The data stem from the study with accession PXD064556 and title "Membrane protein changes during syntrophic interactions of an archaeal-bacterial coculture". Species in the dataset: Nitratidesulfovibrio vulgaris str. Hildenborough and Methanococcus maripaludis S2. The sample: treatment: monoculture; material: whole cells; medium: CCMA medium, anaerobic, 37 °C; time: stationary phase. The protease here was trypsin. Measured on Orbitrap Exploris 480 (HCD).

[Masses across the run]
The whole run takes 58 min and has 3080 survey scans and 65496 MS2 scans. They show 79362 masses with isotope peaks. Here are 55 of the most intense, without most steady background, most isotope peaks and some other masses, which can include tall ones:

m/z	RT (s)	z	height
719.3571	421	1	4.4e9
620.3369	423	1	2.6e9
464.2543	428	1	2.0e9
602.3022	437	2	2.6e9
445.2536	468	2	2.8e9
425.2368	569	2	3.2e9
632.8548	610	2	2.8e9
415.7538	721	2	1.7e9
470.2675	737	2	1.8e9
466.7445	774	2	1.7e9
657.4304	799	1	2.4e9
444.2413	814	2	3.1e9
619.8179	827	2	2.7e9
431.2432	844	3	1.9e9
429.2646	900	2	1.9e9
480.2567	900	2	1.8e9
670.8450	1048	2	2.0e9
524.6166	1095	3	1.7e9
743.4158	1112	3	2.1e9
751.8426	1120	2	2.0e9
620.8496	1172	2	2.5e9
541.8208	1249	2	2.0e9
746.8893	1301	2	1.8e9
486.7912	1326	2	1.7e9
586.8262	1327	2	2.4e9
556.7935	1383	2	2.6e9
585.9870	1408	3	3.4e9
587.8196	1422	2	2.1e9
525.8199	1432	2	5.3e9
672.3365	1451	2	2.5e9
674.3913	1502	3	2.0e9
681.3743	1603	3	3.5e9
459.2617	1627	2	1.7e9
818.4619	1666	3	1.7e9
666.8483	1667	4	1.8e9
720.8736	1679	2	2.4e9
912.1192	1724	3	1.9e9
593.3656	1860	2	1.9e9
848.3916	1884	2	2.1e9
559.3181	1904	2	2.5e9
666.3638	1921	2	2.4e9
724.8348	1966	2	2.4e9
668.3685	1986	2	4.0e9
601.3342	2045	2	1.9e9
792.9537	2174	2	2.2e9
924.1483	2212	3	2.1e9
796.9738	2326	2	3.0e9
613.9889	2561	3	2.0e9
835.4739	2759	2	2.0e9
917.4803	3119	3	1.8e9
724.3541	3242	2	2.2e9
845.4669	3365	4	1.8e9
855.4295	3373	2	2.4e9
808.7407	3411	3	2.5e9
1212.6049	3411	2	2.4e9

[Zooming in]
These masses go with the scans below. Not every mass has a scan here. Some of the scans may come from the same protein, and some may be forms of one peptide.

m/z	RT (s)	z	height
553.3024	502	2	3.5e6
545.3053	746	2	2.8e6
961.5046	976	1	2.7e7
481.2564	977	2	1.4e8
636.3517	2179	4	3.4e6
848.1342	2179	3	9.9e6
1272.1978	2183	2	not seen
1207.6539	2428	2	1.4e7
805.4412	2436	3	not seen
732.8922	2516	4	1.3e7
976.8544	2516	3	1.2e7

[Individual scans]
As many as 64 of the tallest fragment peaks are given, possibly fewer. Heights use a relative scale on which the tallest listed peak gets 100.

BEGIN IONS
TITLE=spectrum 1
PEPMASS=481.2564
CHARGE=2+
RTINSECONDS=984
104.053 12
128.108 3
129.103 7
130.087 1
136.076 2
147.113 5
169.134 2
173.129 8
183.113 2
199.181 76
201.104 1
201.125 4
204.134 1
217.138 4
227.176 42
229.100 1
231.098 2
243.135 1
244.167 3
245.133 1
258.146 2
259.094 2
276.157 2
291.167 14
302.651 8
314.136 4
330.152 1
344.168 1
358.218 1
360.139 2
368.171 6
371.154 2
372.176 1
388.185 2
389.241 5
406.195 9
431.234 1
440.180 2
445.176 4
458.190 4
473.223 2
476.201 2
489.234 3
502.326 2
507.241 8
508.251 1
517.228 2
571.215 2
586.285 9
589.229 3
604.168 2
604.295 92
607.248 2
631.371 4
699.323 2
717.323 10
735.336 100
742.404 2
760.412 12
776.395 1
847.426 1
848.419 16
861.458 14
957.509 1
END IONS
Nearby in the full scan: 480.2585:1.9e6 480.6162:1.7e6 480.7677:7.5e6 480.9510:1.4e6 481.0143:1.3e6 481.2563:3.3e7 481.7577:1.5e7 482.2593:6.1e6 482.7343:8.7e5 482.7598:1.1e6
Identified fragments:
  104.053 immonium M
  129.103 y(1)-H2O+
  130.087 y(1)-NH3+
  147.113 y(1)+
  199.181 a(2)+
  201.104 int. MP-CO
  217.138 int. IM-CO
  227.176 b(2)+
  229.100 int. MP
  245.133 int. IM
  291.167 y(3)+
  302.651 y(6)++
  314.136 int. PTD
  358.218 b(3)+
  368.171 y(7)++
  371.154 int. PTDG
  388.185 y(4)-H2O+
  406.195 y(4)+
  445.176 int. MPTD
  458.190 int. PTDGS
  489.234 y(5)-H2O+
  507.241 y(5)+
  586.285 y(6)-H2O+
  604.295 y(6)+
  717.323 y(7)-H2O+
  735.336 y(7)+
  848.419 y(8)+
Best hit: IIMPTDGSK
Estimated confidence: 0.99
Could also be: none

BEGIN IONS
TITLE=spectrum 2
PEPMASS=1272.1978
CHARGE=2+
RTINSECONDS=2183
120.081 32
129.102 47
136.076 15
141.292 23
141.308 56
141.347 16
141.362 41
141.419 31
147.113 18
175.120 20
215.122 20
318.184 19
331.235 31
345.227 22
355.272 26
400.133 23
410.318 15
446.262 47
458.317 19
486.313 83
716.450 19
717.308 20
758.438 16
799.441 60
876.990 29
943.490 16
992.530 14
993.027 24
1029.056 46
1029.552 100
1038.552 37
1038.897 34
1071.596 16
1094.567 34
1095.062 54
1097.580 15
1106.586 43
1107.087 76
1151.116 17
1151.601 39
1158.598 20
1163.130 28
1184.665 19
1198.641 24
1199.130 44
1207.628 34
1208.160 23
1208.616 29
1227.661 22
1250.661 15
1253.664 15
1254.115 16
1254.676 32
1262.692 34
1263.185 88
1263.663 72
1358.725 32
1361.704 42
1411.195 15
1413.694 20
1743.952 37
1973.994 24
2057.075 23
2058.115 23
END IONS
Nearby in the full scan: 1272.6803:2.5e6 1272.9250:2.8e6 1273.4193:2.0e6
Identified fragments:
  129.102 y(1)-H2O+
  147.113 y(1)+
  331.235 y(3)+
  355.272 b(3)+
  446.262 y(4)+
  458.317 a(4)+
  486.313 b(4)+
  758.438 y(7)+
  799.441 b(7)+
  943.490 b(9)+
  992.530 b(19)++
  993.027 b(19)++ 13C
  1029.056 y(20)++
  1029.552 y(10)+
  1071.596 b(10)+
  1094.567 y(21)++
  1095.062 y(21)++ 13C
  1097.580 b(21)-H2O++
  1106.586 b(21)++
  1107.087 b(21)++ 13C
  1151.116 y(22)++
  1158.598 y(11)+
  1163.130 b(22)++
  1184.665 b(11)+
  1198.641 b(23)++
  1199.130 y(23)-NH3++
  1253.664 y(12)-H2O+
  1254.676 b(12)-NH3+
  1262.692 prec-H2O++
  1263.185 prec-NH3++
  1358.725 y(13)+
  1743.952 y(17)+
  2057.075 y(20)+
Best hit: KIIMPTDGSKISIEAAEQAIDLAK at M+1
Estimated confidence: 0.99
Could also be: none

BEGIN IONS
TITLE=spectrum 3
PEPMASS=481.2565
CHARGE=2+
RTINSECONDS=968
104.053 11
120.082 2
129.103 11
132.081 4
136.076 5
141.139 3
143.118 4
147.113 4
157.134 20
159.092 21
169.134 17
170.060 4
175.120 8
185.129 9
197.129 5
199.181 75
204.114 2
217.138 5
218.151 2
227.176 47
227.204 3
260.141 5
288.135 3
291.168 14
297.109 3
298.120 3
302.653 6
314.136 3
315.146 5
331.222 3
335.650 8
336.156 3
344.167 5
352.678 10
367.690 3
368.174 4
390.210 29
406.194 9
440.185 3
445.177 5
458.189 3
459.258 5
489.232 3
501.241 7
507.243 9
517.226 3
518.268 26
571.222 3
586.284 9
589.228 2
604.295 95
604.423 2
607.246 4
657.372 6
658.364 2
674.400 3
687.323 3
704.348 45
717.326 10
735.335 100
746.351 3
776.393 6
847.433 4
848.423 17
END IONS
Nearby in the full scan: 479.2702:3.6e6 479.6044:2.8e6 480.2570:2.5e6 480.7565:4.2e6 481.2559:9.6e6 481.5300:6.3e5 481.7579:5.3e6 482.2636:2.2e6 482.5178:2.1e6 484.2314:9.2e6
The same precursor as scan 1 and at about the same time. Recurring here: that scan's y(3)+, y(4)+, y(5)+, y(6)+, y(6)++, y(7)+, y(7)++ and y(8)+.
Identified fragments:
  104.053 immonium M
  129.103 y(1)-H2O+
  147.113 y(1)+
  199.181 a(2)+
  227.176 b(2)+
  291.168 y(3)+
  302.653 y(6)++
  314.136 int. PTD
  368.174 y(7)++
  406.194 y(4)+
  445.177 int. MPTD
  458.189 int. PTDGS
  489.232 y(5)-H2O+
  507.243 y(5)+
  586.284 y(6)-H2O+
  604.295 y(6)+
  717.326 y(7)-H2O+
  735.335 y(7)+
  848.423 y(8)+
Best hit: IIMPTDGSK
Estimated confidence: 0.99
Could also be: none

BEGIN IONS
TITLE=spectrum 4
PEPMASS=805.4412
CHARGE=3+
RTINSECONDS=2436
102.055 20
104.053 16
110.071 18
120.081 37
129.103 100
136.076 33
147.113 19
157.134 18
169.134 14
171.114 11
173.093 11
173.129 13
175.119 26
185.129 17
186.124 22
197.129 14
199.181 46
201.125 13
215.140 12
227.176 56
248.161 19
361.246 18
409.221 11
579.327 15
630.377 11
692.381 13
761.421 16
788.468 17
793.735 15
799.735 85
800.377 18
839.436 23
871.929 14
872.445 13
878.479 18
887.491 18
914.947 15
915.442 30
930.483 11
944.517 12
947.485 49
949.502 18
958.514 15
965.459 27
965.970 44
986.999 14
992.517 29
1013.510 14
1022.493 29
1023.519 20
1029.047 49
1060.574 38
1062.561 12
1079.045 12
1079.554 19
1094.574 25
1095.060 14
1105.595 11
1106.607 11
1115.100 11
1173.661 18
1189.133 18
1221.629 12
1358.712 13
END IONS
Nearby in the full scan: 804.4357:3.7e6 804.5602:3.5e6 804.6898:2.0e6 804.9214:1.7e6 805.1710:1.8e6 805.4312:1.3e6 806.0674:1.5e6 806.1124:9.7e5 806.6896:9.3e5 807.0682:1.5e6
Compared with scan 3, this peptide measures about 1452.80 Da heavier. The peaks in common include scan 3's b(2)+ and y(1)+. Shifted by that mass, divided by the ion's charge: that scan's y(6)++ to 1029.047 (y(20)++ here), y(7)++ to 1094.574 (y(21)++ here).
Identified fragments:
  102.055 immonium E
  104.053 immonium M
  129.103 y(1)-H2O+
  147.113 y(1)+
  199.181 a(2)+
  201.125 y(2)-NH3+
  227.176 b(2)+
  630.377 y(6)+
  887.491 y(8)+
  958.514 y(9)+
  1029.047 y(20)++
  1094.574 y(21)++
  1358.712 y(13)+
Best hit: IIMPTDGSKISIEAAEQAIDLAK
Estimated confidence: 0.90
Could also be: none
Looks chimeric with: KVEYLGAGEILLTSMDADGTKDGYDLVLTK [z=4] - y(2)+ 248.161, y(3)+ 361.246, b(7)+ 761.421, b(9)+ 947.485, b(10)+ 1060.574, b(11)+ 1173.661

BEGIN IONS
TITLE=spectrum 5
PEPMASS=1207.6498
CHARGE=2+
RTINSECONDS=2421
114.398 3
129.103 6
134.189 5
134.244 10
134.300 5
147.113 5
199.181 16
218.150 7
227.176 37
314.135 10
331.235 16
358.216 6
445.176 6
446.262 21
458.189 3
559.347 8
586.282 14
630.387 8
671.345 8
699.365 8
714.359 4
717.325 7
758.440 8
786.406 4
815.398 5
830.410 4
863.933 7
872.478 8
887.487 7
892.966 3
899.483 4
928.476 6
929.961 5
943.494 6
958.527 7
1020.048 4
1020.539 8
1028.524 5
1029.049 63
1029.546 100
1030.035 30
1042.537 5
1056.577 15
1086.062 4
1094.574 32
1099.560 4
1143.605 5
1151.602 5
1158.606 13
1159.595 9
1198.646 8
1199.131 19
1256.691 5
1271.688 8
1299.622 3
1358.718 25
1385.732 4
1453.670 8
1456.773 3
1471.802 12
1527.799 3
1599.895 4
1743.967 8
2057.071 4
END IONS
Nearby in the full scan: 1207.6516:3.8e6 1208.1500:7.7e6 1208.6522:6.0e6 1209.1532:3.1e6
Same neutral mass as scan 4, in a different charge state and at about the same time. The peaks in common include that scan's b(2)+, y(1)+, y(6)+, y(8)+, y(9)+, y(13)+, y(20)++ and y(21)++.
Identified fragments:
  129.103 y(1)-H2O+
  147.113 y(1)+
  199.181 a(2)+
  218.150 y(2)+
  227.176 b(2)+
  314.135 int. PTD
  331.235 y(3)+
  358.216 b(3)+
  445.176 int. MPTD
  446.262 y(4)+
  458.189 int. PTDGS
  559.347 y(5)+
  586.282 int. PTDGSK
  630.387 y(6)+
  671.345 b(6)+
  758.440 y(7)+
  815.398 b(8)+
  872.478 y(17)++
  887.487 y(8)+
  892.966 b(17)++
  928.476 b(18)++
  943.494 b(9)+
  958.527 y(9)+
  1020.048 y(20)-H2O++
  1020.539 y(20)-NH3++
  1029.049 y(20)++
  1029.546 y(10)+
  1042.537 b(20)++
  1056.577 b(10)+
  1086.062 y(21)-NH3++
  1094.574 y(21)++
  1143.605 b(11)+
  1158.606 y(11)+
  1198.646 prec-H2O++
  1199.131 prec-NH3++
  1256.691 b(12)+
  1271.688 y(12)+
  1358.718 y(13)+
  1385.732 b(13)+
  1456.773 b(14)+
  1471.802 y(14)+
  1527.799 b(15)+
  1599.895 y(15)+
  1743.967 y(17)+
  2057.071 y(20)+
Best hit: IIMPTDGSKISIEAAEQAIDLAK
Estimated confidence: 0.99
Could also be: none

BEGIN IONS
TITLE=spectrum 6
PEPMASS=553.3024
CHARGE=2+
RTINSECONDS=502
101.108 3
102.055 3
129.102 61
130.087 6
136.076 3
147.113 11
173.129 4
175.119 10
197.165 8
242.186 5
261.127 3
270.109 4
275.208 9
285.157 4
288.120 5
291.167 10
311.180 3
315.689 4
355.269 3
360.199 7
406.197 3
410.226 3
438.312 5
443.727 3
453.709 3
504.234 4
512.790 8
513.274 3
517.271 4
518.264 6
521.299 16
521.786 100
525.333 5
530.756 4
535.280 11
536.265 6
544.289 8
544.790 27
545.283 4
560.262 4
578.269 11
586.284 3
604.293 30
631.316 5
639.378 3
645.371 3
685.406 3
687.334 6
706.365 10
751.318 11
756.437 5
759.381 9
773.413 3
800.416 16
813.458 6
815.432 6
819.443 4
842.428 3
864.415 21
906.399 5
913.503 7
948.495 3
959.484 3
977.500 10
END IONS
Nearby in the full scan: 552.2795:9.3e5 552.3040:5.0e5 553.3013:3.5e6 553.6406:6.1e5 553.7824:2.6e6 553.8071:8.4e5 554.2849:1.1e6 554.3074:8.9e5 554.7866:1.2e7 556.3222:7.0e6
Against scan 3, the neutral mass is about 144.09 Da heavier. The peaks in common include scan 3's y(1)+, y(3)+, y(4)+ and y(6)+.
Identified fragments:
  101.108 a(1)+
  129.102 y(1)-H2O+
  130.087 y(1)-NH3+
  147.113 y(1)+
  242.186 b(2)+
  291.167 y(3)+
  355.269 b(3)+
  406.197 y(4)+
  521.299 prec-CH4SO++
  544.289 prec-H2O++
  544.790 prec-NH3++
  586.284 y(6)-H2O+
  604.293 y(6)+
  687.334 y(7)-CH4SO+
  751.318 y(7)+
  800.416 y(8)-CH4SO+
  815.432 b(7)+
  864.415 y(8)+
  913.503 y(9)-CH4SO+
  959.484 b(9)+
  977.500 y(9)+
Best hit: KIIM[Oxidation]PTDGSK
Estimated confidence: 0.99
Could also be: none

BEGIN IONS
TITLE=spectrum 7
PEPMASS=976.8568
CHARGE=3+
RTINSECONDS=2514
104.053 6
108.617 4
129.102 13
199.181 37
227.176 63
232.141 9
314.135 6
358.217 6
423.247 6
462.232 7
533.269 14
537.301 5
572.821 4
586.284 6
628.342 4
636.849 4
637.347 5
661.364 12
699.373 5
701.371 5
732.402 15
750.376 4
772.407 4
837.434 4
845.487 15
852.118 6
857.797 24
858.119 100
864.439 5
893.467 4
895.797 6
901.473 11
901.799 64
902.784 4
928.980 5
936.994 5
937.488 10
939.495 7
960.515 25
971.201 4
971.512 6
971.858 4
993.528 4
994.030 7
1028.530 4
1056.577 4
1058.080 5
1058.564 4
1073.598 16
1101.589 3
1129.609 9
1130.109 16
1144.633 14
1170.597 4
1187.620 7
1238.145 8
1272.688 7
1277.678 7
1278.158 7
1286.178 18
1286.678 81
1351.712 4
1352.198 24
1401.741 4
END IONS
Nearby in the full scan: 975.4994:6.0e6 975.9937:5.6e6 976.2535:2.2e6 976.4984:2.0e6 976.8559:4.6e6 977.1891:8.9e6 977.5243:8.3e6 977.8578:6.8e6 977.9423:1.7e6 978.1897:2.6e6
Against scan 4, this peptide measures about 514.25 Da heavier. The peaks in common include that scan's b(2)+. Moved by the same mass, divided by the ion's charge: that scan's y(1)+ to 661.364 (y(6)+ here), y(6)+ to 1144.633 (y(11)+ here), y(8)+ to 1401.741 (y(13)+ here), y(20)++ to 1286.178 (y(25)++ here).
Identified fragments:
  104.053 immonium M
  199.181 a(2)+
  227.176 b(2)+
  232.141 y(2)+
  314.135 int. PTD
  358.217 b(3)+
  423.247 y(8)++
  462.232 y(4)+
  533.269 y(5)+
  537.301 y(10)++
  572.821 y(11)++
  586.284 int. PTDGSK
  628.342 y(12)-NH3++
  636.849 y(12)++
  637.347 y(12)++ 13C
  661.364 y(6)+
  701.371 y(13)++
  732.402 y(7)+
  772.407 y(15)++
  845.487 y(8)+
  893.467 y(17)++
  936.994 y(18)++
  937.488 y(18)++ 13C
  960.515 y(9)+
  993.528 y(19)++
  994.030 y(19)++ 13C
  1056.577 b(10)+
  1073.598 y(10)+
  1129.609 y(22)++
  1130.109 y(22)++ 13C
  1144.633 y(11)+
  1272.688 y(12)+
  1286.178 y(25)++
  1401.741 y(13)+
Best hit: IIMPTDGSKISIEAAEQAIDLAKATEGR
Estimated confidence: 0.99
Could also be: none

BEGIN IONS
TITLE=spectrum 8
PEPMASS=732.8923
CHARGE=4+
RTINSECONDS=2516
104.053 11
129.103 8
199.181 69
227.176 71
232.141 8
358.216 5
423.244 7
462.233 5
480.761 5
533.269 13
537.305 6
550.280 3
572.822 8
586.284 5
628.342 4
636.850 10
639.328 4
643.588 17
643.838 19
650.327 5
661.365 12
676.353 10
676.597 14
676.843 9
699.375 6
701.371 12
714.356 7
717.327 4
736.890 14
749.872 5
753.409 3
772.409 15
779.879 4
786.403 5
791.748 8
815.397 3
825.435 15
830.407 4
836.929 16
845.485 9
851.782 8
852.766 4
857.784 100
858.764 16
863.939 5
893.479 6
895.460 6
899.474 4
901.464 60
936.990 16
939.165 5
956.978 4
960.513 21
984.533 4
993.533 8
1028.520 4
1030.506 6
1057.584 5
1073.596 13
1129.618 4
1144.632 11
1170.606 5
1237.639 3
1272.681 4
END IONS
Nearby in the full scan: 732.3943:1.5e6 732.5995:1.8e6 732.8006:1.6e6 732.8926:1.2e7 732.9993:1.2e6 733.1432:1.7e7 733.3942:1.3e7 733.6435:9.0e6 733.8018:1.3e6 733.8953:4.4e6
The same neutral mass as scan 7, in a different charge state and at about the same time. Shared peaks include that scan's y(12)+, y(12)++, y(13)++, y(15)++, y(17)++, y(18)++, y(19)++ and y(22)++.
Identified fragments:
  104.053 immonium M
  199.181 a(2)+
  227.176 b(2)+
  232.141 y(2)+
  358.216 b(3)+
  423.244 y(8)++
  462.233 y(4)+
  480.761 y(9)++
  533.269 y(5)+
  537.305 y(10)++
  572.822 y(11)++
  586.284 int. PTDGSK
  628.342 y(12)-NH3++
  636.850 y(12)++
  643.588 y(25)++++
  643.838 y(25)++++ 13C
  661.365 y(6)+
  676.353 y(26)++++
  701.371 y(13)++
  736.890 y(14)++
  753.409 y(22)+++
  772.409 y(15)++
  791.748 y(23)+++
  815.397 b(8)+
  825.435 y(24)+++
  836.929 y(16)++
  845.485 y(8)+
  857.784 y(25)+++
  893.479 y(17)++
  901.464 y(26)+++
  936.990 y(18)++
  939.165 y(27)+++
  960.513 y(9)+
  984.533 y(19)-H2O++
  993.533 y(19)++
  1057.584 y(20)++
  1073.596 y(10)+
  1129.618 y(22)++
  1144.632 y(11)+
  1237.639 y(24)++
  1272.681 y(12)+
Best hit: IIMPTDGSKISIEAAEQAIDLAKATEGR
Estimated confidence: 0.99
Could also be: none

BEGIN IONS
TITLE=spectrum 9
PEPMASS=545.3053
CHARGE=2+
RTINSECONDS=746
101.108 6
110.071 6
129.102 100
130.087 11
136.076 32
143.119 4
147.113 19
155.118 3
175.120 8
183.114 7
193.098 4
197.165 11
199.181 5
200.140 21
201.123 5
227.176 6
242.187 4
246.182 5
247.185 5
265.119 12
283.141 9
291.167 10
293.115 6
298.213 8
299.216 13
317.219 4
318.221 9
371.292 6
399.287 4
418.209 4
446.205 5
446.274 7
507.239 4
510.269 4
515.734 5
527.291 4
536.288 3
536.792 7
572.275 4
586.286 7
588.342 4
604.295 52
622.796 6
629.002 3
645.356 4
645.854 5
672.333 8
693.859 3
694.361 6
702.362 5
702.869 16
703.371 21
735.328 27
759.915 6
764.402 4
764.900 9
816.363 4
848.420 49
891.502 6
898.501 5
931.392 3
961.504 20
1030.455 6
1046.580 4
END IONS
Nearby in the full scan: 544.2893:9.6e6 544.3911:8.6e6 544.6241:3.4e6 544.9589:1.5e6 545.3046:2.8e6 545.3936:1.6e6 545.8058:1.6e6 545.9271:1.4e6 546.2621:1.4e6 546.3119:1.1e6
Relative to scan 6, this peptide measures about 15.99 Da lighter. Recurring here: that scan's b(2)+, y(1)+, y(3)+ and y(6)+. Moved by the same mass: scan 6's y(8)+ to 848.420, y(9)+ to 961.504.
Identified fragments:
  101.108 a(1)+
  129.102 y(1)-H2O+
  130.087 y(1)-NH3+
  147.113 y(1)+
  242.187 b(2)+
  291.167 y(3)+
  507.239 y(5)+
  536.792 prec-NH3++
  586.286 y(6)-H2O+
  604.295 y(6)+
  848.420 y(8)+
  961.504 y(9)+
Best hit: KIIMPTDGSK
Estimated confidence: 0.99
Could also be: none

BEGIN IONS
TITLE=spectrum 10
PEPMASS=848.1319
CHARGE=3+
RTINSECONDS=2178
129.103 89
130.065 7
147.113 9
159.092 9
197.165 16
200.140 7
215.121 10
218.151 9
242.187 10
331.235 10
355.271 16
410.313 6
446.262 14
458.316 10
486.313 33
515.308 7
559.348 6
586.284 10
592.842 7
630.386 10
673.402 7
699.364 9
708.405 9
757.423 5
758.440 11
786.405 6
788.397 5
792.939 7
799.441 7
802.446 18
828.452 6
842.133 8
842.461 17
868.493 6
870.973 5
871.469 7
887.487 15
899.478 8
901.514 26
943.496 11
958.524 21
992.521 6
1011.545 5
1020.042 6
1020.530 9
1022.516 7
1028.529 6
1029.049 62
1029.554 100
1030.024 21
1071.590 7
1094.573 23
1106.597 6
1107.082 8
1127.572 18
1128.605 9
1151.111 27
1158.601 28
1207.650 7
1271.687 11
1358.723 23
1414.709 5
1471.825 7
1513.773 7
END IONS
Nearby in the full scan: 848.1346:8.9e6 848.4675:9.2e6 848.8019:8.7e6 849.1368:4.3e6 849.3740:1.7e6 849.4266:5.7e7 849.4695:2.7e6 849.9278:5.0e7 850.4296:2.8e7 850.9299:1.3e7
Against scan 4, the neutral mass is about 128.07 Da heavier. Shared peaks include that scan's y(1)+, y(6)+, y(8)+, y(9)+, y(13)+, y(20)++ and y(21)++.
Identified fragments:
  129.103 y(1)-H2O+
  147.113 y(1)+
  200.140 y(2)-H2O+
  215.121 y(4)-NH3++
  218.151 y(2)+
  242.187 b(2)+
  331.235 y(3)+
  355.271 b(3)+
  446.262 y(4)+
  458.316 a(4)+
  486.313 b(4)+
  559.348 y(5)+
  586.284 int. PTDGSK
  592.842 b(11)++
  630.386 y(6)+
  757.423 b(14)++
  758.440 y(7)+
  792.939 b(15)++
  799.441 b(7)+
  828.452 b(16)++
  842.133 prec-H2O+++
  842.461 prec-NH3+++
  887.487 y(8)+
  943.496 b(9)+
  958.524 y(9)+
  992.521 b(19)++
  1011.545 y(10)-H2O+
  1020.042 y(20)-H2O++
  1020.530 y(20)-NH3++
  1029.049 y(20)++
  1029.554 y(10)+
  1071.590 b(10)+
  1094.573 y(21)++
  1106.597 b(21)++
  1151.111 y(22)++
  1158.601 y(11)+
  1207.650 y(23)++
  1358.723 y(13)+
  1471.825 y(14)+
Best hit: KIIMPTDGSKISIEAAEQAIDLAK
Estimated confidence: 0.99
Could also be: none

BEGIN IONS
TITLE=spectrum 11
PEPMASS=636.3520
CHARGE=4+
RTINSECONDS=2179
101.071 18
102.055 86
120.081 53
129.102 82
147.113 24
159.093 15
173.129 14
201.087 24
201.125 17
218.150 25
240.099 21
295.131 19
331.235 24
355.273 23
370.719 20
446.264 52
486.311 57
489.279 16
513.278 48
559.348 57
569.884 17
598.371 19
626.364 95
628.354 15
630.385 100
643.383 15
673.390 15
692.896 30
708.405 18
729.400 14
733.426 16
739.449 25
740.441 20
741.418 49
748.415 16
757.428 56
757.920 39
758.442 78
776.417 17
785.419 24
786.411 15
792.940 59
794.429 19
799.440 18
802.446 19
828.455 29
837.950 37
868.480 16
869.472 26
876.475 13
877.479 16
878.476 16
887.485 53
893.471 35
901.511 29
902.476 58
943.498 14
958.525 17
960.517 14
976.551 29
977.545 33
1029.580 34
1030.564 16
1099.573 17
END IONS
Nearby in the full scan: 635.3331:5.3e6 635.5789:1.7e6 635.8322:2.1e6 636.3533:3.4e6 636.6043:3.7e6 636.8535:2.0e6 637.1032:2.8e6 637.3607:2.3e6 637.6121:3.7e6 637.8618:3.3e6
The same neutral mass as scan 10, in a different charge state and at about the same time. Recurring here: that scan's y(2)+, y(3)+, y(4)+, y(5)+, y(6)+, y(7)+, y(8)+ and y(9)+.
Identified fragments:
  101.071 immonium Q
  102.055 immonium E
  129.102 y(1)-H2O+
  147.113 y(1)+
  201.087 int. EA
  201.125 y(2)-NH3+
  218.150 y(2)+
  331.235 y(3)+
  355.273 b(3)+
  370.719 y(7)-H2O++
  446.264 y(4)+
  486.311 b(4)+
  559.348 y(5)+
  630.385 y(6)+
  692.896 b(13)++
  740.441 y(7)-H2O+
  741.418 y(7)-NH3+
  748.415 b(14)-H2O++
  757.428 b(14)++
  758.442 y(7)+
  792.940 b(15)++
  799.440 b(7)+
  828.455 b(16)++
  869.472 y(8)-H2O+
  887.485 y(8)+
  943.498 b(9)+
  958.525 y(9)+
Best hit: KIIMPTDGSKISIEAAEQAIDLAK
Estimated confidence: 0.99
Could also be: none

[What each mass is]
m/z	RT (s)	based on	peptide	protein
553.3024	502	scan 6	KIIM[Oxidation]PTDGSK	Universal stress protein (Usp) (Q6LZN9)
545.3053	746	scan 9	KIIMPTDGSK	Universal stress protein (Usp) (Q6LZN9)
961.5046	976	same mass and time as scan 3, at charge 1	IIMPTDGSK	Universal stress protein (Usp) (Q6LZN9)
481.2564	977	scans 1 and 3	IIMPTDGSK	Universal stress protein (Usp) (Q6LZN9)
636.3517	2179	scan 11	KIIMPTDGSKISIEAAEQAIDLAK	Universal stress protein (Usp) (Q6LZN9)
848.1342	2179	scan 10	KIIMPTDGSKISIEAAEQAIDLAK	Universal stress protein (Usp) (Q6LZN9)
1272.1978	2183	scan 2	KIIMPTDGSKISIEAAEQAIDLAK at M+1	Universal stress protein (Usp) (Q6LZN9)
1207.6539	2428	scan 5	IIMPTDGSKISIEAAEQAIDLAK	Universal stress protein (Usp) (Q6LZN9)
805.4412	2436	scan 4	IIMPTDGSKISIEAAEQAIDLAK	Universal stress protein (Usp) (Q6LZN9)
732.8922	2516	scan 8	IIMPTDGSKISIEAAEQAIDLAKATEGR	Universal stress protein (Usp) (Q6LZN9)
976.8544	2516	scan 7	IIMPTDGSKISIEAAEQAIDLAKATEGR	Universal stress protein (Usp) (Q6LZN9)

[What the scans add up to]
- Scans 1, 2, 3, 4, 5, 6, 7, 8, 9, 10 and 11: 5 peptides of Universal stress protein (Usp) (MMP0585, Q6LZN9). These scans cover residues 5-33 of its 145 residues.